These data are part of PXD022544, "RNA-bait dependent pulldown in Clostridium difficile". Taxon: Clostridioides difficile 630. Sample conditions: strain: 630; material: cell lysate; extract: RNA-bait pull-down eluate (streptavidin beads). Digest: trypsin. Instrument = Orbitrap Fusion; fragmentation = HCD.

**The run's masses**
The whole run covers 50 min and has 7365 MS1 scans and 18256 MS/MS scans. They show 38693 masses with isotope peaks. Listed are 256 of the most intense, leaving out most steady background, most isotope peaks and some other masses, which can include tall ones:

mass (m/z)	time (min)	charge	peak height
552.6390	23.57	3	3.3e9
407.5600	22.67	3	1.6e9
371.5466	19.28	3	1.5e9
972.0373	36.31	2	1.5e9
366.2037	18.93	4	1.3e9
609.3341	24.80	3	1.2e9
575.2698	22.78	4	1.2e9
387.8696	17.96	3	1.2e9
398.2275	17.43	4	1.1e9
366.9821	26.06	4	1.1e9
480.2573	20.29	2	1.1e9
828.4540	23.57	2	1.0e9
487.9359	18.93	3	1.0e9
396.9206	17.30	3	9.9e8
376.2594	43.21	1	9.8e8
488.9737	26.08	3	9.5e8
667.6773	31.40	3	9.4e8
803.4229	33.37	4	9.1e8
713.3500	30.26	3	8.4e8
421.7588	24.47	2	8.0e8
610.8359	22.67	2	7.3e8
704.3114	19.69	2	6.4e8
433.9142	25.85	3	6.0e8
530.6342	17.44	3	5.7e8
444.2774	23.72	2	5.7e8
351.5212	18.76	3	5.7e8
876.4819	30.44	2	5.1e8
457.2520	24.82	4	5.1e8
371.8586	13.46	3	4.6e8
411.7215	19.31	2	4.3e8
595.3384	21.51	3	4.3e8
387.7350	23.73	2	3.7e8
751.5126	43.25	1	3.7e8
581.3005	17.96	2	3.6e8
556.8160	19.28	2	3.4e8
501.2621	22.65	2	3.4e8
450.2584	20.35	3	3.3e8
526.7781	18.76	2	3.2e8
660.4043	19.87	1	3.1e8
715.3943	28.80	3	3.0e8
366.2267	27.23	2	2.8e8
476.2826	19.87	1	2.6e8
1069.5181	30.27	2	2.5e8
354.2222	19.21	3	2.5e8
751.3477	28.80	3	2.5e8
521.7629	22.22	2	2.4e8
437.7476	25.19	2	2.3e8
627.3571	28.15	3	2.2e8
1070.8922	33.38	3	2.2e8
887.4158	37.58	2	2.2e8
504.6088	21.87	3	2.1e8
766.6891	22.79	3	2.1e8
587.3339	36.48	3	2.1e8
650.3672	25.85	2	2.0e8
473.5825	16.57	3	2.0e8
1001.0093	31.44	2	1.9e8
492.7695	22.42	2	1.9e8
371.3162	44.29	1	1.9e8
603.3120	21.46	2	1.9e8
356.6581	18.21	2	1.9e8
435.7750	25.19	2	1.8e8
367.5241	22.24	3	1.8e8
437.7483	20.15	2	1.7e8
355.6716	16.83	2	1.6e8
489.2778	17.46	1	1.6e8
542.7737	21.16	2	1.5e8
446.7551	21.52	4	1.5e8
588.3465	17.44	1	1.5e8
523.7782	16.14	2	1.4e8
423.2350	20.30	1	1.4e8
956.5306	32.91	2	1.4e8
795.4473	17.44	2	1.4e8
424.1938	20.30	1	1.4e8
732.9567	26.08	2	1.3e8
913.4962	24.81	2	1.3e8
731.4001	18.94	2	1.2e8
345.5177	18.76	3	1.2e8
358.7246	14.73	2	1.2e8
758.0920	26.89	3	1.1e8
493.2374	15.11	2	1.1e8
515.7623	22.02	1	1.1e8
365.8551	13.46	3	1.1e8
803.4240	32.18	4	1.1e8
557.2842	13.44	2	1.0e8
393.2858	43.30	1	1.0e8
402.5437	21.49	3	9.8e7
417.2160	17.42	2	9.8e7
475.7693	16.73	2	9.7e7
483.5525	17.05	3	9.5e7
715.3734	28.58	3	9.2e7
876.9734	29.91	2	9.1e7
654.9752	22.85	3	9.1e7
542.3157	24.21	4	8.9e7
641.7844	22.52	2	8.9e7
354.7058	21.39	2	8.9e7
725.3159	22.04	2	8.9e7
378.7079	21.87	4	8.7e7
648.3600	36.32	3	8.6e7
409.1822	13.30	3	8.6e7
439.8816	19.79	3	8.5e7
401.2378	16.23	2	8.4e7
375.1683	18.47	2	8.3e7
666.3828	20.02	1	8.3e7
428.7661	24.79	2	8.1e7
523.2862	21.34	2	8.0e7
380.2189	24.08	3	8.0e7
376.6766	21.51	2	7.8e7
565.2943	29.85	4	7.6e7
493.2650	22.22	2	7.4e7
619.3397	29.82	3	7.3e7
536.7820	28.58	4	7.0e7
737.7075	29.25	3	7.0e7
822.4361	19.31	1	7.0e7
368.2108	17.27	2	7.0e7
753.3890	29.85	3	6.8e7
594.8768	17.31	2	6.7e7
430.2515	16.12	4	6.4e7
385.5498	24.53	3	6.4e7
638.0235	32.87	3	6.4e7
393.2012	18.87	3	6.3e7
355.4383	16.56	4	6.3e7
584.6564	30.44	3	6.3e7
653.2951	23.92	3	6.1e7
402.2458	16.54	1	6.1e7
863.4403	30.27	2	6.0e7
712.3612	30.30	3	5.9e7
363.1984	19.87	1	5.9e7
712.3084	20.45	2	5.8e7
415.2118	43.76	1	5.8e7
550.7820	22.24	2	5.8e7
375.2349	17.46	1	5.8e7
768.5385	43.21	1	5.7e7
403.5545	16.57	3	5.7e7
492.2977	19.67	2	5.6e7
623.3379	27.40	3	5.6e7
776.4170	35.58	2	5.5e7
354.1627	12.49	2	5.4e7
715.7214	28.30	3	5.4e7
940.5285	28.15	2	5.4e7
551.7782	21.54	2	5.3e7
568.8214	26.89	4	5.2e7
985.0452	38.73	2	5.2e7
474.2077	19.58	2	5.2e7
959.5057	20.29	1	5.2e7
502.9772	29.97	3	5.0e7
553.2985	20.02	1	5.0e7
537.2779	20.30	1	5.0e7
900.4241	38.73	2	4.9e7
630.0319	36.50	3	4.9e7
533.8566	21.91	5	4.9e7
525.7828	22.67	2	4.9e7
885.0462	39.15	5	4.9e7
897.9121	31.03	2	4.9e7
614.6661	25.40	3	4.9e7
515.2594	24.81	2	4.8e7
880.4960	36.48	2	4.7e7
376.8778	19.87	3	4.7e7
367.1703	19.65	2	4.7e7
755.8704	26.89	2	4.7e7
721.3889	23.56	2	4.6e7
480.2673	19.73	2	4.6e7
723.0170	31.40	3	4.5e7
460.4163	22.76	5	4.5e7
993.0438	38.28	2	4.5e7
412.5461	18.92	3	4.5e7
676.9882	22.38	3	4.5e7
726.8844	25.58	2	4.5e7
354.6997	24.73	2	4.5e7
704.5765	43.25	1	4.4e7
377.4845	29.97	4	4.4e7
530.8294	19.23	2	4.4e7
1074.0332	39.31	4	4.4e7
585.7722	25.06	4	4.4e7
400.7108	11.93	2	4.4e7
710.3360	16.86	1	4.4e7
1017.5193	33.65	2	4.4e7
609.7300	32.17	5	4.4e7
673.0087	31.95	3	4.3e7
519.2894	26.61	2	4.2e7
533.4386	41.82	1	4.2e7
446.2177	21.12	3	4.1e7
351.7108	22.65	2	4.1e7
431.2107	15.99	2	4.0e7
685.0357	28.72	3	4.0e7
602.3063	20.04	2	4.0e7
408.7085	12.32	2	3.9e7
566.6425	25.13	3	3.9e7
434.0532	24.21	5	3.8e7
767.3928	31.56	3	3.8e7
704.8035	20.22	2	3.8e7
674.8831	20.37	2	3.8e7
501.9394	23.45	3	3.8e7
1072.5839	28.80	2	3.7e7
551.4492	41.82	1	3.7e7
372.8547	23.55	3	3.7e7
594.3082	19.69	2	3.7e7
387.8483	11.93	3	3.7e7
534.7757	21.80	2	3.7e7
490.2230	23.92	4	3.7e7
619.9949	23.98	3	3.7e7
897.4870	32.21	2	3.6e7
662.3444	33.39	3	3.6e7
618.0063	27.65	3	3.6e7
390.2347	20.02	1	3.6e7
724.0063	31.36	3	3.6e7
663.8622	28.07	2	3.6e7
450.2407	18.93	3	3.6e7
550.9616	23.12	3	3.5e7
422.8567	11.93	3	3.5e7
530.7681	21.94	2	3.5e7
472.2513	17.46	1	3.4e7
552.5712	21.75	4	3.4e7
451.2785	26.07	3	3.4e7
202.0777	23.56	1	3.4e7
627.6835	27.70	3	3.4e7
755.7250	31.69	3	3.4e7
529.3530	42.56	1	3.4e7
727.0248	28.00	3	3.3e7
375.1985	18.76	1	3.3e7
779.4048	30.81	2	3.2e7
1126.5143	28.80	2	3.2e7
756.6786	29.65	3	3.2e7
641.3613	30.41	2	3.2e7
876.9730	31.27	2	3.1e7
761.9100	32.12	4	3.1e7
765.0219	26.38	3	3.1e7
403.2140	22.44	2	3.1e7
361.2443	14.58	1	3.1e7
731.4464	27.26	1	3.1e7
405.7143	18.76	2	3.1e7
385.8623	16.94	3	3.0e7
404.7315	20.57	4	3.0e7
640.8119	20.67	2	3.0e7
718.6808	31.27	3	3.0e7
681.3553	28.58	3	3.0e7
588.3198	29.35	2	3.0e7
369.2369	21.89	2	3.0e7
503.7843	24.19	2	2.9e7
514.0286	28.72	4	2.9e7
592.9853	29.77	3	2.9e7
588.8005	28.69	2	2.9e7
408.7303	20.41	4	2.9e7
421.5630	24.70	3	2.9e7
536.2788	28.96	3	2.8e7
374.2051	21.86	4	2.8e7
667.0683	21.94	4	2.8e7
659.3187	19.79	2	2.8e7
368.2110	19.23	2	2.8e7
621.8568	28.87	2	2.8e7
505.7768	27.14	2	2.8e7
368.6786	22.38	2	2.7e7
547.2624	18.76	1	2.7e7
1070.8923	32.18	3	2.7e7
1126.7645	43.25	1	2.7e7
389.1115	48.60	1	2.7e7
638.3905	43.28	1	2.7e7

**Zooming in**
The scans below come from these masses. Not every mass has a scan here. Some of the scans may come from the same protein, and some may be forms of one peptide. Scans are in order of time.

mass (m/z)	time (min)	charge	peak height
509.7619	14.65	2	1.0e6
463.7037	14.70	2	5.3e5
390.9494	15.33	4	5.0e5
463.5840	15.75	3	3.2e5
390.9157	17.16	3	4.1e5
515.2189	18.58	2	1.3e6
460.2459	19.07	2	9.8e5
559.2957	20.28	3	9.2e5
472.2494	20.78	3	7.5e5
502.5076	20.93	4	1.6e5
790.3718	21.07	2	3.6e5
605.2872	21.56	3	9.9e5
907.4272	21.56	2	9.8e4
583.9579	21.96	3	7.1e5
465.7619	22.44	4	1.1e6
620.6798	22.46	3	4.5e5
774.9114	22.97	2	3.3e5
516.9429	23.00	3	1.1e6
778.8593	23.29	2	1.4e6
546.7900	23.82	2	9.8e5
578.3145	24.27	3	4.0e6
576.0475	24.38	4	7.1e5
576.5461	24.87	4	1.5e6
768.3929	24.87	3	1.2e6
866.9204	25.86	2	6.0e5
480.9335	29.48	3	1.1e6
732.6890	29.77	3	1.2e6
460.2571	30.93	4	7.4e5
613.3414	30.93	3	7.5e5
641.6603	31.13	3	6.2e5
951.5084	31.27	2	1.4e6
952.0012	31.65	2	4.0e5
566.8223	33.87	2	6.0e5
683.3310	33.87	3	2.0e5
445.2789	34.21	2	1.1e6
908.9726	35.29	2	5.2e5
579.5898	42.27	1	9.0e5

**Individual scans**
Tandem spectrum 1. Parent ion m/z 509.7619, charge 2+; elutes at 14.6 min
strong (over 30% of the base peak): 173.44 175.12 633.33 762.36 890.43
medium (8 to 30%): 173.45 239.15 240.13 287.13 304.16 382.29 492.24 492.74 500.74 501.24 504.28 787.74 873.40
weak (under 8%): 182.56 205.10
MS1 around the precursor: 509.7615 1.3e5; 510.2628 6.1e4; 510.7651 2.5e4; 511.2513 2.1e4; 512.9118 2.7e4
What each peak is: 175.12 (y1); 239.15 (b2-H2O); 240.13 (b2-NH3); 287.13 (y2-NH3); 304.16 (y2); 501.24 (precursor-NH3^2); 504.28 (y4); 633.33 (y5); 762.36 (y6); 873.40 (y7-NH3); 890.43 (y7)
Possible sequences:
1) KQEESIER (confidence 99%)
Protein: ABC-type transport system, ATP-binding protein (CD630_01700, Q18CQ9)

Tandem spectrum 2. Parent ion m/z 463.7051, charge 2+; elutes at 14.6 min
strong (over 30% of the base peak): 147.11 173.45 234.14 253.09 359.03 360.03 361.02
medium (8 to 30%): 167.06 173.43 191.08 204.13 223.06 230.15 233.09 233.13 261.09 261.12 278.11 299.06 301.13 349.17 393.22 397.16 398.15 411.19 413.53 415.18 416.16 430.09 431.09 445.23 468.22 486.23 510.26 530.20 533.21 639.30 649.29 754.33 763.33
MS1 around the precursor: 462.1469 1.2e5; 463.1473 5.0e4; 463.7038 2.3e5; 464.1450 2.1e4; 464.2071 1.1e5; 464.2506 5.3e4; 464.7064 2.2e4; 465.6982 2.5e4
What each peak is: 147.11 (y1); 234.14 (y2); 261.09 (b2-NH3); 278.11 (b2); 349.17 (y3); 416.16 (internal YHD); 468.22 (y4-H2O); 486.23 (y4); 649.29 (y5)
Possible sequences:
1) YNYHDSK (confidence 99%)
Protein: Radical SAM-superfamily protein (CD630_11580, Q18B18)

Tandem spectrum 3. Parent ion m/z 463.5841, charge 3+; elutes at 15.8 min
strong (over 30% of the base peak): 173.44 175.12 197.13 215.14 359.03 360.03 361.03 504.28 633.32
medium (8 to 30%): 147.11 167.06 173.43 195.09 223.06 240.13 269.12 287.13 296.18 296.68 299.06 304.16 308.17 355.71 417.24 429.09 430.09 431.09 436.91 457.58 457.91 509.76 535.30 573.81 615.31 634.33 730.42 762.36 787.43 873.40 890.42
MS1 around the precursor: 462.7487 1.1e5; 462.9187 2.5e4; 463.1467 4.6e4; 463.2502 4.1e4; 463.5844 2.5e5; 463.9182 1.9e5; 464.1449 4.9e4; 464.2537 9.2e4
Against scan 1, the neutral mass is about 370.22 Da heavier. The peaks in common include scan 1's y1, y2, y4, y5, y6 and y7.
What each peak is: 175.12 (y1); 215.14 (a2); 287.13 (y2-NH3); 304.16 (y2); 417.24 (y3); 457.58 (precursor-H2O^3); 457.91 (precursor-NH3^3); 504.28 (y4); 509.76 (y8^2); 573.81 (y9^2); 615.31 (y5-H2O); 633.32 (y5); 762.36 (y6); 873.40 (y7-NH3); 890.42 (y7)
Possible sequences:
1) EIKKQEESIER (confidence 99%)
Protein: ABC-type transport system, ATP-binding protein (CD630_01700, Q18CQ9)

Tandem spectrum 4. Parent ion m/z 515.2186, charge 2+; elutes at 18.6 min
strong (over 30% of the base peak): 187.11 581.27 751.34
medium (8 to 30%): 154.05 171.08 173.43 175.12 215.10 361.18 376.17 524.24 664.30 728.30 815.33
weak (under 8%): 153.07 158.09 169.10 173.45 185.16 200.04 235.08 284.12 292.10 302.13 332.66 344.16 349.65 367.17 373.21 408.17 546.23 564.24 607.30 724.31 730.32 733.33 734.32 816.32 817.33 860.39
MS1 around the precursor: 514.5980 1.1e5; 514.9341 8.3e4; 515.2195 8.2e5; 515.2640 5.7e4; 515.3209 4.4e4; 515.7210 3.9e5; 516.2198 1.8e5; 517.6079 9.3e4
What each peak is: 158.09 (y1-NH3); 175.12 (y1); 187.11 (a2); 215.10 (b2); 235.08 (internal SM[Oxidation]); 284.12 (b3-H2O); 292.10 (internal SM[Oxidation]G); 302.13 (b3); 344.16 (y3-NH3); 361.18 (y3); 524.24 (y4); 564.24 (y5-NH3); 581.27 (y5); 664.30 (y6-CH4SO); 728.30 (y6); 751.34 (y7-CH4SO); 815.33 (y7)
Possible sequences:
1) DVSM[Oxidation]GYGER (confidence 99%)
Protein: ABC-type transport system, ATP-binding protein (CD630_01700, Q18CQ9)

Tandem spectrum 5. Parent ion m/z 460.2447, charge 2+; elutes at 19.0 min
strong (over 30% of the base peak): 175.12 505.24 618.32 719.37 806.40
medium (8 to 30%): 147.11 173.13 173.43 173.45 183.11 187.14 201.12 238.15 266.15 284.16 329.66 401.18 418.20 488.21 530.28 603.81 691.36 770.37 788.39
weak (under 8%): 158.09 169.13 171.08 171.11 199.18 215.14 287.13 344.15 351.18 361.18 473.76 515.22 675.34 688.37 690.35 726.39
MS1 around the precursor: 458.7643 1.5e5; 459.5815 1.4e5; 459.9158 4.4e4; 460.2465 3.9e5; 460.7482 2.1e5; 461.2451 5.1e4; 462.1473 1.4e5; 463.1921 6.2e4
What each peak is: 158.09 (y1-NH3); 173.13 (a2); 175.12 (y1); 183.11 (b2-H2O); 187.14 (internal TL-CO); 201.12 (b2); 215.14 (internal TL); 284.16 (b3-H2O); 287.13 (y2-NH3); 344.15 (y3-NH3); 351.18 (y7-H2O^2); 361.18 (y3); 401.18 (y4-NH3); 418.20 (y4); 488.21 (y5-NH3); 505.24 (y5); 618.32 (y6); 719.37 (y7); 788.39 (y8-H2O); 806.40 (y8)
Possible sequences:
1) ISTLSGGER (confidence 99%)
Protein: ABC-type transport system, ATP-binding protein (CD630_01700, Q18CQ9)

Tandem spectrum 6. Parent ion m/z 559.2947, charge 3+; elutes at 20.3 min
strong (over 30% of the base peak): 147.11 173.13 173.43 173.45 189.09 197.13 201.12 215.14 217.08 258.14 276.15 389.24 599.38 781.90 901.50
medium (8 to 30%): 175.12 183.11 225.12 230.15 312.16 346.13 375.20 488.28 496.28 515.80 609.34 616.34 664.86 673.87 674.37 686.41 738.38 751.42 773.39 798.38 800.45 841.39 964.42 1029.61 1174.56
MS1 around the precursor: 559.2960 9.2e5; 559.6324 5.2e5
What each peak is: 147.11 (y1); 173.13 (a2); 183.11 (b2-H2O); 189.09 (internal ST); 201.12 (b2); 217.08 (internal SE); 230.15 (internal TK); 258.14 (y2-H2O); 276.15 (y2); 312.16 (b3-H2O); 346.13 (internal SEE); 389.24 (y3); 599.38 (y5); 609.34 (y11^2); 664.86 (y12-H2O^2); 673.87 (y12^2); 674.37 (y12^2 13C); 686.41 (y6); 738.38 (y13^2); 773.39 (y14-NH3^2); 781.90 (y14^2); 800.45 (y7); 901.50 (y8); 1029.61 (y9); 1174.56 (b11)
Possible sequences:
1) ISEESTKTNSPIIEK (confidence 99%)
Protein: ABC-type transport system, ATP-binding protein (CD630_01700, Q18CQ9)

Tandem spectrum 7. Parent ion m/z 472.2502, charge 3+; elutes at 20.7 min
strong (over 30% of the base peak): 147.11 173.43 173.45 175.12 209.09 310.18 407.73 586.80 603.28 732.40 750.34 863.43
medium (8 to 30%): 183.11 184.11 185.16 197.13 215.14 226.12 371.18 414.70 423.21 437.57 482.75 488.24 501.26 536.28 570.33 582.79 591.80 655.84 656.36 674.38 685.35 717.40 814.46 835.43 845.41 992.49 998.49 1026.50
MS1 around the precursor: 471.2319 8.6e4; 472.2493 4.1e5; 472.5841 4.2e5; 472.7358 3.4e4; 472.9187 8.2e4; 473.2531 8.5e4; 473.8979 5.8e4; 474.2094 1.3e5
What each peak is: 147.11 (y1); 226.12 (b2-NH3); 310.18 (y2); 414.70 (b7-NH3^2); 423.21 (b7^2); 536.28 (y8^2); 570.33 (y4); 586.80 (y9^2); 685.35 (y5); 845.41 (b7); 992.49 (b8)
Possible sequences:
1) NKTTREDFLYK (confidence 99%)
Protein: Radical SAM-superfamily protein (CD630_11580, Q18B18)

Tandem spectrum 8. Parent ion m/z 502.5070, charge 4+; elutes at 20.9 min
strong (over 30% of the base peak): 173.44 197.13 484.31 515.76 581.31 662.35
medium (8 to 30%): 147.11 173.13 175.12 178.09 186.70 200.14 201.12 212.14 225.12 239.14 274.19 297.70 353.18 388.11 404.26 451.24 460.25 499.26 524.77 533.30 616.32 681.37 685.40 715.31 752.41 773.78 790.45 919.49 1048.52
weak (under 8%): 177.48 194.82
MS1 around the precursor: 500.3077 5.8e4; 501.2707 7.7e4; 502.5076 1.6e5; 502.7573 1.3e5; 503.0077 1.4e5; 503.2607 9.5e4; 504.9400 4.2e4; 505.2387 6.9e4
What each peak is: 173.13 (internal SI-CO); 175.12 (y1); 201.12 (internal SI); 225.12 (b2-NH3); 353.18 (b3-NH3); 404.26 (y3); 451.24 (y7-H2O^2); 460.25 (y7^2); 499.26 (b4); 515.76 (y8-H2O^2); 524.77 (y8^2); 533.30 (y4); 581.31 (y9^2); 662.35 (y5); 681.37 (y11^2); 715.31 (b6-H2O); 790.45 (y6); 919.49 (y7); 1048.52 (y8)
Possible sequences:
1) QIQEM[Oxidation]SIIEEKEEKTR (confidence 99%)
Protein: ABC-type transport system, ATP-binding protein (CD630_01700, Q18CQ9)

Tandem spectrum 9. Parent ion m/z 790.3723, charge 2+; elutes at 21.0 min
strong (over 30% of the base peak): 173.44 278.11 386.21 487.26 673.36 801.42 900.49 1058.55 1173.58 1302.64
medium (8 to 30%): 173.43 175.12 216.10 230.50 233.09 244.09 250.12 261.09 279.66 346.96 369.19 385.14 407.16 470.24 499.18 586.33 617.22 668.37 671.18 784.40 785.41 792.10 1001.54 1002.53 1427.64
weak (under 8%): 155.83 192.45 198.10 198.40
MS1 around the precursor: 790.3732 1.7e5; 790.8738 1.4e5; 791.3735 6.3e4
What each peak is: 175.12 (y1); 216.10 (internal QS); 244.09 (internal NE); 250.12 (a2); 261.09 (b2-NH3); 278.11 (b2); 369.19 (y3-NH3); 386.21 (y3); 407.16 (b3); 470.24 (y4-NH3); 487.26 (y4); 586.33 (y5); 673.36 (y6); 784.40 (y7-NH3); 801.42 (y7); 900.49 (y8); 1001.54 (y9); 1058.55 (y10); 1173.58 (y11)
Possible sequences:
1) YNEDGTVQSVTPNR (confidence 99%)
Protein: Radical SAM-superfamily protein (CD630_11580, Q18B18)

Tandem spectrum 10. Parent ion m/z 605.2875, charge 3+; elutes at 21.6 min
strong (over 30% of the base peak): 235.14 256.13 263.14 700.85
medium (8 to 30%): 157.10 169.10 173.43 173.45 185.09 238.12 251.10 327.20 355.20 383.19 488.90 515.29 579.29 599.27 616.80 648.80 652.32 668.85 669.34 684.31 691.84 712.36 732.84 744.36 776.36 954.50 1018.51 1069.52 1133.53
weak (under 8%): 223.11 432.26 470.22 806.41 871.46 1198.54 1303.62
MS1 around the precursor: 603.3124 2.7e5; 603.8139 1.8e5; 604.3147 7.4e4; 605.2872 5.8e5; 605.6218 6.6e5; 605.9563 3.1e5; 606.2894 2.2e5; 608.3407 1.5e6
What each peak is: 235.14 (a2); 238.12 (internal SPA-H2O); 256.13 (internal SPA); 263.14 (b2); 355.20 (internal SPAV); 383.19 (internal PAVD); 432.26 (y3); 488.90 (y12^3); 515.29 (y4-CH4SO); 579.29 (y4); 599.27 (y9^2); 616.80 (y10-CH4SO^2); 648.80 (y10^2); 652.32 (y11-CH4SO^2); 684.31 (y11^2); 700.85 (y12-CH4SO^2); 732.84 (y12^2); 744.36 (y13-CH4SO^2); 776.36 (y13^2); 806.41 (y6); 871.46 (y7-CH4SO); 1133.53 (y9-CH4SO); 1303.62 (y11-CH4SO)
Possible sequences:
1) VYSPAVDM[Oxidation]ENIM[Oxidation]REK (confidence 99%)
Protein: Radical SAM-superfamily protein (CD630_11580, Q18B18)

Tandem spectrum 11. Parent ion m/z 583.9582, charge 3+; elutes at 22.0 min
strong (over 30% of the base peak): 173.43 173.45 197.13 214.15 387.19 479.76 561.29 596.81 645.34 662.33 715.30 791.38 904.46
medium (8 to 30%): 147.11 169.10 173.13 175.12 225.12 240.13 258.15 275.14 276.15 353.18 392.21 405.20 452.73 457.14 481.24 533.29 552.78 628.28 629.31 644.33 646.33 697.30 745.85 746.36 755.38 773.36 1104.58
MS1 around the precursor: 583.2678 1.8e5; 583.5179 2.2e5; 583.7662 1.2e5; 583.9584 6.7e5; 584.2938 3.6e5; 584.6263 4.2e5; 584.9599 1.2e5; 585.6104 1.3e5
Compared with scan 8, this peptide measures about 257.15 Da lighter. Shifted by that mass: scan 8's y3 to 147.11 (y1 here), y4 to 276.15 (y2 here), y5 to 405.20 (y3 here), y7 to 662.33 (y5 here), y8 to 791.38 (y6 here).
What each peak is: 147.11 (y1); 214.15 (a2); 225.12 (b2-NH3); 258.15 (y2-H2O); 276.15 (y2); 353.18 (b3-NH3); 387.19 (y3-H2O); 405.20 (y3); 452.73 (y7^2); 481.24 (b4-H2O); 533.29 (y4); 628.28 (b5-H2O); 644.33 (y5-H2O); 662.33 (y5); 715.30 (b6-H2O); 745.85 (y12-H2O^2); 746.36 (y12-H2O^2 13C); 773.36 (y6-H2O); 791.38 (y6); 904.46 (y7); 1104.58 (y9)
Possible sequences:
1) QIQEM[Oxidation]SIIEEKEEK (confidence 99%)
Protein: ABC-type transport system, ATP-binding protein (CD630_01700, Q18CQ9)

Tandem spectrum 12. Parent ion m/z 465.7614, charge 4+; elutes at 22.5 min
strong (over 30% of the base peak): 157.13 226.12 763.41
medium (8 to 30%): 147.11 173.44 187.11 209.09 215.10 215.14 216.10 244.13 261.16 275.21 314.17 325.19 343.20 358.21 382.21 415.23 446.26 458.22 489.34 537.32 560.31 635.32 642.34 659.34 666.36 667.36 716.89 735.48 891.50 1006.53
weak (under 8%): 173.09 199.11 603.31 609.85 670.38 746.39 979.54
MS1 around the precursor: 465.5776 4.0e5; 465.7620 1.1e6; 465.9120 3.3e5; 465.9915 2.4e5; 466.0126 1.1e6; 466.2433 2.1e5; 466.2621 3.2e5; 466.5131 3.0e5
What each peak is: 147.11 (y1); 157.13 (a2); 187.11 (internal VD-CO); 215.10 (internal VD); 244.13 (internal DK); 314.17 (internal VDV); 343.20 (internal DKV); 382.21 (y6^2); 446.26 (y7^2); 458.22 (internal DKVD); 537.32 (y4); 560.31 (y9^2); 609.85 (y10^2); 666.36 (y5); 667.36 (y11^2); 716.89 (y12^2); 746.39 (y6-NH3); 763.41 (y6); 891.50 (y7); 1006.53 (y8)
Possible sequences:
1) ALDKVDVLDKPEAYRK (confidence 99%)
Protein: ABC-type transport system, ATP-binding protein (CD630_01700, Q18CQ9)

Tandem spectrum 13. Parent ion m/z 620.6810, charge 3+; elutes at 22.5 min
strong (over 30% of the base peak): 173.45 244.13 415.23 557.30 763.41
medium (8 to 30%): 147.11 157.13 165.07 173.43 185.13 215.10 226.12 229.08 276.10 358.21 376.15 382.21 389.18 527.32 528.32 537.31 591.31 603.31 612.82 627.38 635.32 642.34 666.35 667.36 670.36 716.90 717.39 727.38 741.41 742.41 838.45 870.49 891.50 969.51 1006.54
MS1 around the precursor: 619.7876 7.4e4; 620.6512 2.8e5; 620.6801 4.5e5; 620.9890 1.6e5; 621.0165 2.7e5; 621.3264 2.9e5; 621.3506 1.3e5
The same neutral mass as scan 12, at another charge and at about the same time. The peaks in common include scan 12's y4, y5, y6, y6^2, y7, y8, y11^2 and y12^2.
What each peak is: 147.11 (y1); 157.13 (a2); 185.13 (b2); 382.21 (y6^2); 527.32 (b5); 537.31 (y4); 642.34 (b6); 666.35 (y5); 667.36 (y11^2); 716.90 (y12^2); 741.41 (b7); 763.41 (y6); 838.45 (y14^2); 891.50 (y7); 969.51 (b9); 1006.54 (y8)
Possible sequences:
1) ALDKVDVLDKPEAYRK (confidence 99%)
Protein: ABC-type transport system, ATP-binding protein (CD630_01700, Q18CQ9)

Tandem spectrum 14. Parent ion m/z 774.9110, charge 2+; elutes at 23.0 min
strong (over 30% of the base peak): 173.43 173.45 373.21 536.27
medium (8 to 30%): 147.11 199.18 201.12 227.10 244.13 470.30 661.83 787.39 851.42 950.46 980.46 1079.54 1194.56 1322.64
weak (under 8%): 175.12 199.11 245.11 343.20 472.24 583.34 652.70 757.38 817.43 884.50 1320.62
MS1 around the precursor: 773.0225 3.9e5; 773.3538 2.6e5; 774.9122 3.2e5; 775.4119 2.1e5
What each peak is: 147.11 (y1); 199.11 (internal PE-CO); 199.18 (a2); 201.12 (internal TV); 227.10 (internal PE); 244.13 (internal KD); 343.20 (internal KDV); 373.21 (y3); 470.30 (b4); 536.27 (y4); 661.83 (y11^2); 851.42 (y7); 980.46 (y8); 1079.54 (y9); 1194.56 (y10); 1322.64 (y11)
Possible sequences:
1) IIKDVETVDYPEK (confidence 99%)
Protein: Radical SAM-superfamily protein (CD630_11580, Q18B18)

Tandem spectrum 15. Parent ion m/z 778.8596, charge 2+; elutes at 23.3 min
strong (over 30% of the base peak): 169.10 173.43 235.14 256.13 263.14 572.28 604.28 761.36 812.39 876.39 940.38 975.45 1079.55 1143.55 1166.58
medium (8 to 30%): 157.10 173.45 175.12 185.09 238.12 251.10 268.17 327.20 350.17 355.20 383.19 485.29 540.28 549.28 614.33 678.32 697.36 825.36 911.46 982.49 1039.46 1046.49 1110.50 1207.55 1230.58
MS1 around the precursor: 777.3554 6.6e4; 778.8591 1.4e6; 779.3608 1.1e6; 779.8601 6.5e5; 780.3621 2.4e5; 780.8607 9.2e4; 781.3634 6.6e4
Against scan 10, this peptide measures about 257.14 Da lighter. The peaks in common include scan 10's b2. Shifted by that mass, divided by the ion's charge: scan 10's y3 to 175.12 (y1 here), y6 to 549.28 (y4 here), y12^2 to 604.28 (y10^2 here).
What each peak is: 175.12 (y1); 235.14 (a2); 238.12 (internal SPA-H2O); 256.13 (internal SPA); 263.14 (b2); 268.17 (internal PAV); 350.17 (b3); 355.20 (internal SPAV); 383.19 (internal PAVD); 485.29 (y4-CH4SO); 549.28 (y4); 572.28 (y10-CH4SO^2); 604.28 (y10^2); 614.33 (y5-CH4SO); 678.32 (y5); 761.36 (y6-CH4SO); 825.36 (y6); 876.39 (y7-CH4SO); 940.38 (y7); 975.45 (y8-CH4SO); 1039.46 (y8); 1046.49 (y9-CH4SO); 1110.50 (y9); 1143.55 (y10-CH4SO); 1207.55 (y10); 1230.58 (y11-CH4SO)
Possible sequences:
1) VYSPAVDM[Oxidation]ENIM[Oxidation]R (confidence 99%)
Protein: Radical SAM-superfamily protein (CD630_11580, Q18B18)

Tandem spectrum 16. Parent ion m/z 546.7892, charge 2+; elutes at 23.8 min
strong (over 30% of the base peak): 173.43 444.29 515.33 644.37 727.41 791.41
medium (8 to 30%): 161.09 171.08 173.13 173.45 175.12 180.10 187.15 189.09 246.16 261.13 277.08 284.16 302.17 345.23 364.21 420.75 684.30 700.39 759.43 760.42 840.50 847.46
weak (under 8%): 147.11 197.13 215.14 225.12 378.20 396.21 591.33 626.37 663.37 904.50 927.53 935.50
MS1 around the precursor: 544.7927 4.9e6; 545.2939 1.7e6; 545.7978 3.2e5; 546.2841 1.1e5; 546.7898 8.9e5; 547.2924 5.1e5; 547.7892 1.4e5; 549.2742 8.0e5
What each peak is: 161.09 (a2); 171.08 (b2-H2O); 175.12 (y1); 189.09 (b2); 246.16 (y2); 261.13 (internal LM[Oxidation]); 277.08 (internal M[Oxidation]E); 284.16 (b3-H2O); 302.17 (b3); 345.23 (y3); 364.21 (y7-CH4SO^2); 396.21 (y7^2); 444.29 (y4); 515.33 (y5); 626.37 (y6-H2O); 644.37 (y6); 727.41 (y7-CH4SO); 791.41 (y7); 840.50 (y8-CH4SO); 904.50 (y8); 927.53 (y9-CH4SO)
Possible sequences:
1) TSLM[Oxidation]EAVVAR (confidence 99%)
Protein: Radical SAM-superfamily protein (CD630_11580, Q18B18)

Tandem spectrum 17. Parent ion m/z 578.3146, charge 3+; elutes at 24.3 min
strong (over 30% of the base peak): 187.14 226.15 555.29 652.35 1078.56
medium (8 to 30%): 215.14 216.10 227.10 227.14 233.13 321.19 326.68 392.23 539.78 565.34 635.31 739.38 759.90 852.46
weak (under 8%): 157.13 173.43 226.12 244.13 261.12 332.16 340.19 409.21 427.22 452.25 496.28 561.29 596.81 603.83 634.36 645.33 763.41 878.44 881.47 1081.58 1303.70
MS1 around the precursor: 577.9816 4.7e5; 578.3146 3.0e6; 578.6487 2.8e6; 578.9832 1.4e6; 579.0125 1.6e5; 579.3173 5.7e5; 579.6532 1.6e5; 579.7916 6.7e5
What each peak is: 157.13 (a2); 261.12 (y4-NH3^2); 409.21 (y3); 635.31 (y5); 763.41 (y6); 878.44 (y7)
Possible sequences:
1) ALDKVDVLDKPEAYR via the M+1 peak (confidence 70%)
Protein: ABC-type transport system, ATP-binding protein (CD630_01700, Q18CQ9), if the peptide is right

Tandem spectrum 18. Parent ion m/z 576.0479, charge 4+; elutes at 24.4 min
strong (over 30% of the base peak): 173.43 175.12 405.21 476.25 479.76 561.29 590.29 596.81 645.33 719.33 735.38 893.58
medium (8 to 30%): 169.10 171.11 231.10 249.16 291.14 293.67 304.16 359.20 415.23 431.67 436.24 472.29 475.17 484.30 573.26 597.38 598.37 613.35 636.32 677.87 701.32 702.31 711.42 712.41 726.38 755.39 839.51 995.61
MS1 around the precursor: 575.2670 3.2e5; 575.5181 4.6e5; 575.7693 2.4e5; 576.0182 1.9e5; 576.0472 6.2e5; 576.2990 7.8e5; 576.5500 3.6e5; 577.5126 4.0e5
What each peak is: 175.12 (y1); 231.10 (internal TE); 304.16 (y2); 405.21 (y3); 475.17 (internal TEED); 476.25 (y4); 484.30 (b4); 573.26 (y5-NH3); 590.29 (y5); 597.38 (b5); 613.35 (b11^2); 677.87 (b12^2); 701.32 (y6-H2O); 702.31 (y6-NH3); 711.42 (b6); 719.33 (y6); 726.38 (b13-H2O^2); 735.38 (b13^2); 839.51 (b7); 995.61 (b9)
Possible sequences:
1) LRDVINKGVTEEDLENATER (confidence 99%)
Protein: Radical SAM-superfamily protein (CD630_11580, Q18B18)

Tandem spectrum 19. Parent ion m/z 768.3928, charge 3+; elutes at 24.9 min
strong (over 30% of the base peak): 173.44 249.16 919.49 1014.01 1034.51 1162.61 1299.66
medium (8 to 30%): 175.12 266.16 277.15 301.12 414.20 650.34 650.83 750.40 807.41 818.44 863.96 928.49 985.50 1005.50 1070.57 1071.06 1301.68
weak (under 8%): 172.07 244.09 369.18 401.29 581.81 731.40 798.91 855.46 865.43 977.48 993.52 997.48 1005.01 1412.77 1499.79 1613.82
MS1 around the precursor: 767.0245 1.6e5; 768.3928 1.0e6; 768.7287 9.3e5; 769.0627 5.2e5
What each peak is: 172.07 (internal GN); 175.12 (y1); 244.09 (internal NE); 249.16 (a2); 266.16 (internal HK); 277.15 (b2); 301.12 (internal GNE); 401.29 (y3); 414.20 (internal LGNE); 581.81 (y10^2); 650.34 (y11^2); 731.40 (y6); 750.40 (y13^2); 798.91 (y14-NH3^2); 807.41 (y14^2); 818.44 (y7); 855.46 (y15-NH3^2); 863.96 (y15^2); 919.49 (y8); 928.49 (y16^2); 985.50 (y17^2); 1005.01 (y18-H2O^2); 1005.50 (y18-NH3^2); 1014.01 (y18^2); 1034.51 (y9); 1070.57 (y19^2); 1162.61 (y10); 1299.66 (y11); 1412.77 (y12); 1499.79 (y13); 1613.82 (y14)
Possible sequences:
1) YLGNEINSIHKDTSNSELIR (confidence 99%)
Protein: Radical SAM-superfamily protein (CD630_11580, Q18B18)

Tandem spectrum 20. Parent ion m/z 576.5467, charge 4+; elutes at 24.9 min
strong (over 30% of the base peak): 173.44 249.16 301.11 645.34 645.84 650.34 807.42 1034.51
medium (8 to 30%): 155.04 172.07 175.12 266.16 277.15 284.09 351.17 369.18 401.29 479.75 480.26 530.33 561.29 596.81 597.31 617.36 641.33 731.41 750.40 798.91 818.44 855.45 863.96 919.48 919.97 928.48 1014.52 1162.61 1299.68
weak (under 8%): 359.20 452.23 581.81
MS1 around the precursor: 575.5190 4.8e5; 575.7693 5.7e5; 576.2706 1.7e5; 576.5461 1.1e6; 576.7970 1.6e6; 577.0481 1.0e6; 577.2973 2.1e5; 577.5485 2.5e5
Same neutral mass as scan 19, in a different charge state and at about the same time. Shared peaks include scan 19's y10, y10^2, y11, y11^2, y13^2, y14^2, y15^2 and y16^2.
What each peak is: 172.07 (internal GN); 175.12 (y1); 249.16 (a2); 266.16 (internal HK); 277.15 (b2); 301.11 (internal GNE); 401.29 (y3); 452.23 (internal NSIH); 530.33 (y4); 581.81 (y10^2); 617.36 (y5); 641.33 (y11-H2O^2); 650.34 (y11^2); 731.41 (y6); 750.40 (y13^2); 807.42 (y14^2); 818.44 (y7); 855.45 (y15-NH3^2); 863.96 (y15^2); 919.48 (y8); 919.97 (y16-NH3^2); 928.48 (y16^2); 1034.51 (y9); 1162.61 (y10); 1299.68 (y11)
Possible sequences:
1) YLGNEINSIHKDTSNSELIR (confidence 99%)
Protein: Radical SAM-superfamily protein (CD630_11580, Q18B18)

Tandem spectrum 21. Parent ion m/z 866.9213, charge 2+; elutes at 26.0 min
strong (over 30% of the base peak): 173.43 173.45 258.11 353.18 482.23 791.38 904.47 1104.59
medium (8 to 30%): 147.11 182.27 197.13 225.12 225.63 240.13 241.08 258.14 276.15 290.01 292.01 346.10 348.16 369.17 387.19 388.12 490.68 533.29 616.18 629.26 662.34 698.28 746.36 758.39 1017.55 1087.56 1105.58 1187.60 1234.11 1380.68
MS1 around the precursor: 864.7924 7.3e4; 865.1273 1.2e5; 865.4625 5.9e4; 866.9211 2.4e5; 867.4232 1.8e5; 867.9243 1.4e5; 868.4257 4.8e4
Against scan 11, the neutral mass is about 17.02 Da lighter. Recurring here: scan 11's y1, y2, y4, y5, y6, y7 and y9.
What each peak is: 147.11 (y1); 197.13 (a2); 225.12 (b2); 258.11 (internal QE); 258.14 (y2-H2O); 276.15 (y2); 348.16 (internal M[Oxidation]SI); 353.18 (b3); 387.19 (y3-H2O); 482.23 (b4); 533.29 (y4); 629.26 (b5); 662.34 (y5); 698.28 (b6-H2O); 746.36 (y12-NH3^2); 791.38 (y6); 904.47 (y7); 1017.55 (y8); 1087.56 (y9-NH3); 1104.59 (y9); 1380.68 (y11)
Possible sequences:
1) [Gln->pyro-Glu]-QIQEM[Oxidation]SIIEEKEEK (confidence 99%)
Protein: ABC-type transport system, ATP-binding protein (CD630_01700, Q18CQ9)

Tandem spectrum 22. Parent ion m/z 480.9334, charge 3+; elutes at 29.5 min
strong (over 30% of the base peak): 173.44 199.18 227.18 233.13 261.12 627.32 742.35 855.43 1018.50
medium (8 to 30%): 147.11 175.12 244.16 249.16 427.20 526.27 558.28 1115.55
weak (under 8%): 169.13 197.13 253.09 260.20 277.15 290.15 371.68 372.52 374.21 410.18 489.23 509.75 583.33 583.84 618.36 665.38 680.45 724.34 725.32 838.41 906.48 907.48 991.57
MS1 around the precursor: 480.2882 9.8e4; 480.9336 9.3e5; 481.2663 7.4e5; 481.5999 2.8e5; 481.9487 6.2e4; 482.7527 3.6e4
What each peak is: 169.13 (internal VP-CO); 175.12 (y1); 197.13 (internal VP); 199.18 (a2); 227.18 (b2); 233.13 (internal PY-CO); 249.16 (internal YI-CO); 253.09 (internal HD); 261.12 (internal PY); 277.15 (internal YI); 290.15 (y2); 371.68 (y6^2); 372.52 (y9^3); 374.21 (internal PYI); 410.18 (y3-NH3); 427.20 (y3); 489.23 (internal PYID); 509.75 (y8^2); 526.27 (y4); 558.28 (y9^2); 627.32 (y5); 724.34 (y6-H2O); 725.32 (y6-NH3); 742.35 (y6); 838.41 (y7-NH3); 855.43 (y7); 1018.50 (y8); 1115.55 (y9)
Possible sequences:
1) LIVPYIDTVHDR (confidence 99%)
Protein: Radical SAM-superfamily protein (CD630_11580, Q18B18)

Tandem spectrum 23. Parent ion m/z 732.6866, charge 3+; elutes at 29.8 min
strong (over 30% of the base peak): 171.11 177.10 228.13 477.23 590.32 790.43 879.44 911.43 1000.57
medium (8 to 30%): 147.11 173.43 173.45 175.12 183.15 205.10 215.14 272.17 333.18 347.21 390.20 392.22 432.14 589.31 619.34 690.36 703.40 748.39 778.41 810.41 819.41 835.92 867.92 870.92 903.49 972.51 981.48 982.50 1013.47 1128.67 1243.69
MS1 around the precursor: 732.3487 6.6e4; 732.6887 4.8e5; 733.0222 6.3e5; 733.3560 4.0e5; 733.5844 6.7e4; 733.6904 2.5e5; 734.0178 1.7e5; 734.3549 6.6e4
What each peak is: 147.11 (y1); 171.11 (b2); 177.10 (internal GF-CO); 205.10 (internal GF); 228.13 (b3); 333.18 (y3); 390.20 (y4); 432.14 (internal SDND); 477.23 (y5); 590.32 (y6); 703.40 (y7); 778.41 (y15-CH4SO^2); 790.43 (y8); 810.41 (y15^2); 835.92 (y16-CH4SO^2); 867.92 (y16^2); 879.44 (y17-CH4SO^2); 911.43 (y17^2); 981.48 (y19-CH4SO^2); 1000.57 (y10); 1013.47 (y19^2); 1128.67 (y11); 1243.69 (y12)
Possible sequences:
1) GLGFSDNDM[Oxidation]DKPISILSGGEK (confidence 99%)
Protein: ABC-type transport system, ATP-binding protein (CD630_01700, Q18CQ9)

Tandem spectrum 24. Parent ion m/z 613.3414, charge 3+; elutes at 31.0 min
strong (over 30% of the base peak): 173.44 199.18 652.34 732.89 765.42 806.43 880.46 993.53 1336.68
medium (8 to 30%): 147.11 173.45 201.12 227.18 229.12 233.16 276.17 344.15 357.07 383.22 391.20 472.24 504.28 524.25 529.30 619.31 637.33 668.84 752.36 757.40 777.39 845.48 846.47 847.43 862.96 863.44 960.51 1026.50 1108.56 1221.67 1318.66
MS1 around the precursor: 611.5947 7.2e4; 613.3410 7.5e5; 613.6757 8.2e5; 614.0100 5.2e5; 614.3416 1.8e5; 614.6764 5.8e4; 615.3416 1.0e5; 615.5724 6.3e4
What each peak is: 147.11 (y1); 199.18 (a2); 201.12 (internal DL-CO); 227.18 (b2); 229.12 (internal DL); 276.17 (internal FK); 344.15 (internal DLD); 383.22 (y6^2); 391.20 (internal FKD); 472.24 (internal KDLD); 504.28 (internal LFKD); 652.34 (y5); 668.84 (y11^2); 732.89 (y12^2); 765.42 (y6); 806.43 (y13^2); 845.48 (b7); 846.47 (b14^2); 862.96 (y14^2); 880.46 (y7); 993.53 (y8); 1108.56 (y9); 1221.67 (y10); 1318.66 (y11-H2O); 1336.68 (y11)
Possible sequences:
1) ILFKDLDLDIYRGEK (confidence 99%)
Protein: ABC-type transport system, ATP-binding protein (CD630_01700, Q18CQ9)

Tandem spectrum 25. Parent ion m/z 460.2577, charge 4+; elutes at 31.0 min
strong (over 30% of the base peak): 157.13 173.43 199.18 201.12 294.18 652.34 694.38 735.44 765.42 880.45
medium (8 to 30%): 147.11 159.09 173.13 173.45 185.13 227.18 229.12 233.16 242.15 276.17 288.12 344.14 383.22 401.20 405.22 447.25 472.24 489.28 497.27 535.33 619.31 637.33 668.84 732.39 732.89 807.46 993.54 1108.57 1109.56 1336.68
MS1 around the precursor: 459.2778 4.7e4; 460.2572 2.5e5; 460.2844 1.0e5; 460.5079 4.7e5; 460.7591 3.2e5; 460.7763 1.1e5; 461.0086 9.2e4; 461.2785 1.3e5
Same neutral mass as scan 24, in a different charge state and at about the same time. The peaks in common include scan 24's y6, y6^2, y7, y8, y9, y11, y11^2 and y12^2.
What each peak is: 147.11 (y1); 199.18 (a2); 227.18 (b2); 344.14 (internal DLD); 383.22 (y6^2); 472.24 (internal KDLD); 489.28 (y4); 497.27 (y8^2); 652.34 (y5); 668.84 (y11^2); 732.89 (y12^2); 765.42 (y6); 880.45 (y7); 993.54 (y8); 1108.57 (y9); 1336.68 (y11)
Possible sequences:
1) ILFKDLDLDIYRGEK (confidence 99%)
Protein: ABC-type transport system, ATP-binding protein (CD630_01700, Q18CQ9)

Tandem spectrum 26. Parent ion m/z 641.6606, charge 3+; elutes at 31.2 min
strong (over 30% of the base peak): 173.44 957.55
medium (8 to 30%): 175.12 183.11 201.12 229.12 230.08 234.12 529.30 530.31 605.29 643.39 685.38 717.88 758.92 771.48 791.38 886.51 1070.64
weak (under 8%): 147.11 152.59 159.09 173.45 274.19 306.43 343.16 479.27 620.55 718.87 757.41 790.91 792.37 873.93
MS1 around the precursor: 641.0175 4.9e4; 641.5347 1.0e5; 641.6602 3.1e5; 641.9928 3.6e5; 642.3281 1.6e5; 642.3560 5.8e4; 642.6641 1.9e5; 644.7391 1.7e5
What each peak is: 175.12 (y1); 201.12 (a2); 229.12 (b2); 230.08 (internal DN); 274.19 (y2); 343.16 (b3); 479.27 (y8^2); 530.31 (y4); 643.39 (y5); 771.48 (y6); 790.91 (y13^2); 886.51 (y7); 957.55 (y8); 1070.64 (y9)
Possible sequences:
1) LDNFSM[Oxidation]EIADKIQQVR (confidence 99%)
Protein: Radical SAM-superfamily protein (CD630_11580, Q18B18)

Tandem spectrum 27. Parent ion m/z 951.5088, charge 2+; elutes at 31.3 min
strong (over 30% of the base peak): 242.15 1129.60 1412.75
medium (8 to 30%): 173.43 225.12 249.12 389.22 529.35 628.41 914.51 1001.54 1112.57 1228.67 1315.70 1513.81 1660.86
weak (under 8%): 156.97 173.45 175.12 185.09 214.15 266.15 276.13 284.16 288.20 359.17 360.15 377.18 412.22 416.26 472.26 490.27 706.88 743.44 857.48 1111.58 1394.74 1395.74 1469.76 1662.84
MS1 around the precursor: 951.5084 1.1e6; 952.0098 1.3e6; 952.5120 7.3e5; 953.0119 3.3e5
What each peak is: 175.12 (y1); 185.09 (internal PS); 214.15 (a2); 225.12 (b2-NH3); 242.15 (b2); 249.12 (internal FT); 266.15 (internal PSV-H2O); 276.13 (internal QF); 284.16 (internal PSV); 288.20 (y2); 359.17 (internal QFT-H2O); 377.18 (internal QFT); 389.22 (b3); 412.22 (internal PSVQ); 416.26 (y3); 472.26 (b4-H2O); 490.27 (b4); 529.35 (y4); 628.41 (y5); 706.88 (y13^2); 743.44 (y6); 857.48 (y7); 914.51 (y8); 1001.54 (y9); 1111.58 (y10-H2O); 1112.57 (y10-NH3); 1129.60 (y10); 1228.67 (y11); 1315.70 (y12); 1394.74 (y13-H2O); 1395.74 (y13-NH3); 1412.75 (y13); 1513.81 (y14); 1660.86 (y15)
Possible sequences:
1) IQFTPSVQSGNDVLQIR (confidence 99%)
Protein: ABC-type transport system, ATP-binding protein (CD630_01700, Q18CQ9)

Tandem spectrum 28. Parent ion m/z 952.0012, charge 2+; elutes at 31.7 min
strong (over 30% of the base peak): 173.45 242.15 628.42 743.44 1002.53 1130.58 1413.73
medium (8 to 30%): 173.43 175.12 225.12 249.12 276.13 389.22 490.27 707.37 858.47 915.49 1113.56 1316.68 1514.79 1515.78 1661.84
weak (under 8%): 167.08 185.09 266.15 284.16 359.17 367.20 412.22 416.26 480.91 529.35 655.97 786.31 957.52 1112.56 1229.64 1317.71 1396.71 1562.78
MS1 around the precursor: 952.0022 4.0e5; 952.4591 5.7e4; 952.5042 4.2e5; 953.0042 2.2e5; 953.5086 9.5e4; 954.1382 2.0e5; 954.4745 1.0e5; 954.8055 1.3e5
Relative to scan 27, this peptide measures about 0.98 Da heavier. Recurring here: that scan's b2, b3, b4, y1, y3, y4, y5 and y6. Shifted by that mass: that scan's y7 to 858.47, y8 to 915.49, y9 to 1002.53, y10 to 1130.58, y11 to 1229.64.
What each peak is: 167.08 (internal PS-H2O); 175.12 (y1); 185.09 (internal PS); 225.12 (b2-NH3); 242.15 (b2); 249.12 (internal FT); 266.15 (internal PSV-H2O); 276.13 (internal QF); 284.16 (internal PSV); 389.22 (b3); 412.22 (internal PSVQ); 416.26 (y3); 490.27 (b4); 529.35 (y4); 628.42 (y5); 707.37 (y13^2); 743.44 (y6); 858.47 (y7); 915.49 (y8); 1002.53 (y9); 1112.56 (y10-H2O); 1113.56 (y10-NH3); 1130.58 (y10); 1229.64 (y11); 1316.68 (y12); 1396.71 (y13-NH3); 1413.73 (y13); 1514.79 (y14); 1661.84 (y15)
Possible sequences:
1) IQFTPSVQSGN[Deamidated]DVLQIR (confidence 99%)
Protein: ABC-type transport system, ATP-binding protein (CD630_01700, Q18CQ9)

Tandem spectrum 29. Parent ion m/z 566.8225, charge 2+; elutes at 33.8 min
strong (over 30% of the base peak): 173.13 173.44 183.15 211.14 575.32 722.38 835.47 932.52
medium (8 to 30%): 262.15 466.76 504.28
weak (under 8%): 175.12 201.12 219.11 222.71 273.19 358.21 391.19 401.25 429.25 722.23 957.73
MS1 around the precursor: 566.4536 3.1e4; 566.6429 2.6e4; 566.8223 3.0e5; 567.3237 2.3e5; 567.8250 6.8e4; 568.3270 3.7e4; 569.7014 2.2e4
What each peak is: 173.13 (a2); 175.12 (y1); 183.15 (internal IP-CO); 201.12 (b2); 211.14 (internal IP); 219.11 (internal FA); 262.15 (y2); 358.21 (internal PLF); 391.19 (y3); 429.25 (internal PLFA); 466.76 (y8^2); 504.28 (y4); 575.32 (y5); 722.38 (y6); 835.47 (y7); 932.52 (y8)
Possible sequences:
1) SIPLFALESR (confidence 99%)
Protein: Radical SAM-superfamily protein (CD630_11580, Q18B18)

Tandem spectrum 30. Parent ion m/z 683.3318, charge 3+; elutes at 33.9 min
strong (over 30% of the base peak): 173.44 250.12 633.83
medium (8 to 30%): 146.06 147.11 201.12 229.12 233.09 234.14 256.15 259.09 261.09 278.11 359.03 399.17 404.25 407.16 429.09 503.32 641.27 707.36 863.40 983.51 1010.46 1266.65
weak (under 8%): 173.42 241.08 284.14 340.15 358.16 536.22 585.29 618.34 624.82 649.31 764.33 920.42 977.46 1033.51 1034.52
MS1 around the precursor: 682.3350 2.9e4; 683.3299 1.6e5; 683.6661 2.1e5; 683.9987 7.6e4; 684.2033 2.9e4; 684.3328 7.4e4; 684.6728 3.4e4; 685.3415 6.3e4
What each peak is: 147.11 (y1); 201.12 (internal IS); 229.12 (internal EV); 234.14 (y2); 241.08 (internal EE-H2O); 250.12 (a2); 256.15 (internal PW-CO); 259.09 (internal EE); 261.09 (b2-NH3); 278.11 (b2); 284.14 (internal PW); 340.15 (internal EEV-H2O); 358.16 (internal EEV); 399.17 (internal PWD); 404.25 (y4); 407.16 (b3); 503.32 (y5); 618.34 (y6); 624.82 (y11-H2O^2); 633.83 (y11^2); 649.31 (internal PWDHI); 707.36 (y12^2); 764.33 (internal PWDHID); 983.51 (y9); 1266.65 (y11)
Possible sequences:
1) NYEEVFPWDHIDVGISK (confidence 99%)
Protein: Radical SAM-superfamily protein (CD630_11580, Q18B18)

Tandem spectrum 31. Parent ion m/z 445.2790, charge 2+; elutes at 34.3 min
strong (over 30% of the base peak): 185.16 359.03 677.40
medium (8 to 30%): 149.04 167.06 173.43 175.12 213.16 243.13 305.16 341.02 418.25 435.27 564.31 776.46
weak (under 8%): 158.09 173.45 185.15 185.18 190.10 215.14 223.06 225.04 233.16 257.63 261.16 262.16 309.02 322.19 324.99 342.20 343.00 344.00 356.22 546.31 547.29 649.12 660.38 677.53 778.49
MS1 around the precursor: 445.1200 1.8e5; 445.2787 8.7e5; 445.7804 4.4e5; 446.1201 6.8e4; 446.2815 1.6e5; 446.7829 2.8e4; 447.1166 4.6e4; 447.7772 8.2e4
What each peak is: 158.09 (y1-NH3); 175.12 (y1); 185.16 (a2); 213.16 (b2); 215.14 (internal LE-CO); 233.16 (internal LF-CO); 243.13 (internal LE); 261.16 (internal LF); 305.16 (y2-NH3); 322.19 (y2); 342.20 (internal VLE); 356.22 (internal LEL); 418.25 (y3-NH3); 435.27 (y3); 546.31 (y4-H2O); 547.29 (y4-NH3); 564.31 (y4); 677.40 (y5); 776.46 (y6)
Possible sequences:
1) IVLELFR (confidence 99%)
Protein: Radical SAM-superfamily protein (CD630_11580, Q18B18)

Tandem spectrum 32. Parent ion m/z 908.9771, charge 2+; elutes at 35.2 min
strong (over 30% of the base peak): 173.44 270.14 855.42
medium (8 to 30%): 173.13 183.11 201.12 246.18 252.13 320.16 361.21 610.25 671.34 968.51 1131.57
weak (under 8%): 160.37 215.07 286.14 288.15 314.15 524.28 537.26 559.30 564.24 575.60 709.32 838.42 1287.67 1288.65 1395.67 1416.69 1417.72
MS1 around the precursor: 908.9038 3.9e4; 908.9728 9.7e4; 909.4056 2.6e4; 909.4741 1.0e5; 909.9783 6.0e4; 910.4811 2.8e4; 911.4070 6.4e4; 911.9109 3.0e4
What each peak is: 173.13 (a2); 183.11 (b2-H2O); 201.12 (b2); 246.18 (y2); 270.14 (b3-H2O); 286.14 (internal EGV); 288.15 (b3); 320.16 (internal GVY); 361.21 (y3); 524.28 (y4); 610.25 (internal PSFYD); 671.34 (y5); 709.32 (internal PSFYDV); 855.42 (y7); 968.51 (y8); 1131.57 (y9); 1287.67 (y11); 1416.69 (y12)
Possible sequences:
1) ISSIEGVYIPSFYDVK (confidence 99%)
Protein: Radical SAM-superfamily protein (CD630_11580, Q18B18)

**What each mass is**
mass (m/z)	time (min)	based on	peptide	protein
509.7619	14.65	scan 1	KQEESIER	ABC-type transport system, ATP-binding protein (Q18CQ9)
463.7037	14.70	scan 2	YNYHDSK	Radical SAM-superfamily protein (Q18B18)
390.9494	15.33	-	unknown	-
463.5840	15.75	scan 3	EIKKQEESIER	ABC-type transport system, ATP-binding protein (Q18CQ9)
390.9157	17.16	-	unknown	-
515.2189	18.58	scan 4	DVSM[Oxidation]GYGER	ABC-type transport system, ATP-binding protein (Q18CQ9)
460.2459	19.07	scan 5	ISTLSGGER	ABC-type transport system, ATP-binding protein (Q18CQ9)
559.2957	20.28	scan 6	ISEESTKTNSPIIEK	ABC-type transport system, ATP-binding protein (Q18CQ9)
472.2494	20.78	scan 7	NKTTREDFLYK	Radical SAM-superfamily protein (Q18B18)
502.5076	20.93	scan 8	QIQEM[Oxidation]SIIEEKEEKTR	ABC-type transport system, ATP-binding protein (Q18CQ9)
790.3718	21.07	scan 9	YNEDGTVQSVTPNR	Radical SAM-superfamily protein (Q18B18)
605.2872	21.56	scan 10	VYSPAVDM[Oxidation]ENIM[Oxidation]REK	Radical SAM-superfamily protein (Q18B18)
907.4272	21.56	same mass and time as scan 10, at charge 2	VYSPAVDM[Oxidation]ENIM[Oxidation]REK	Radical SAM-superfamily protein (Q18B18)
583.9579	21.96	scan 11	QIQEM[Oxidation]SIIEEKEEK	ABC-type transport system, ATP-binding protein (Q18CQ9)
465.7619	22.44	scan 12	ALDKVDVLDKPEAYRK	ABC-type transport system, ATP-binding protein (Q18CQ9)
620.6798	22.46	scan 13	ALDKVDVLDKPEAYRK	ABC-type transport system, ATP-binding protein (Q18CQ9)
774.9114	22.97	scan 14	IIKDVETVDYPEK	Radical SAM-superfamily protein (Q18B18)
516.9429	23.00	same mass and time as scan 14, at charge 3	IIKDVETVDYPEK	Radical SAM-superfamily protein (Q18B18)
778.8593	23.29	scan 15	VYSPAVDM[Oxidation]ENIM[Oxidation]R	Radical SAM-superfamily protein (Q18B18)
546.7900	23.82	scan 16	TSLM[Oxidation]EAVVAR	Radical SAM-superfamily protein (Q18B18)
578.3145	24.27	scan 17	ALDKVDVLDKPEAYR via the M+1 peak (uncertain)	ABC-type transport system, ATP-binding protein (Q18CQ9), if the peptide is right
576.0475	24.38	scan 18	LRDVINKGVTEEDLENATER	Radical SAM-superfamily protein (Q18B18)
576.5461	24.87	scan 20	YLGNEINSIHKDTSNSELIR	Radical SAM-superfamily protein (Q18B18)
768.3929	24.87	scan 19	YLGNEINSIHKDTSNSELIR	Radical SAM-superfamily protein (Q18B18)
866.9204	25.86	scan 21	[Gln->pyro-Glu]-QIQEM[Oxidation]SIIEEKEEK	ABC-type transport system, ATP-binding protein (Q18CQ9)
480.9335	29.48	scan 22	LIVPYIDTVHDR	Radical SAM-superfamily protein (Q18B18)
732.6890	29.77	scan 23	GLGFSDNDM[Oxidation]DKPISILSGGEK	ABC-type transport system, ATP-binding protein (Q18CQ9)
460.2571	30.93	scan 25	ILFKDLDLDIYRGEK	ABC-type transport system, ATP-binding protein (Q18CQ9)
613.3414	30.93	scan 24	ILFKDLDLDIYRGEK	ABC-type transport system, ATP-binding protein (Q18CQ9)
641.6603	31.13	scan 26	LDNFSM[Oxidation]EIADKIQQVR	Radical SAM-superfamily protein (Q18B18)
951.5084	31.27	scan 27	IQFTPSVQSGNDVLQIR	ABC-type transport system, ATP-binding protein (Q18CQ9)
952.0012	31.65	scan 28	IQFTPSVQSGN[Deamidated]DVLQIR	ABC-type transport system, ATP-binding protein (Q18CQ9)
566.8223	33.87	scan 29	SIPLFALESR	Radical SAM-superfamily protein (Q18B18)
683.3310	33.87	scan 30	NYEEVFPWDHIDVGISK	Radical SAM-superfamily protein (Q18B18)
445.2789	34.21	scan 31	IVLELFR	Radical SAM-superfamily protein (Q18B18)
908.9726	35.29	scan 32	ISSIEGVYIPSFYDVK	Radical SAM-superfamily protein (Q18B18)
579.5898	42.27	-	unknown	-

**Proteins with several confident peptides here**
- Scans 1, 3, 4, 5, 6, 8, 11, 12, 13, 21, 23, 24, 25, 27 and 28: 11 peptides of ABC-type transport system, ATP-binding protein (CD630_01700, Q18CQ9). These scans cover residues 108-122, 152-172, 272-282, 301-316, 320-360, 447-455 and 540-555 of its 637 residues. Scan 17 may belong here too.
- Scans 2, 7, 9, 10, 14, 15, 16, 18, 19, 20, 22, 26, 29, 30, 31 and 32: 15 peptides of Radical SAM-superfamily protein (CD630_11580, Q18B18). These scans cover residues 19-38, 74-98, 185-225, 236-267, 347-362, 377-396, 493-509 and 560-576 of its 614 residues.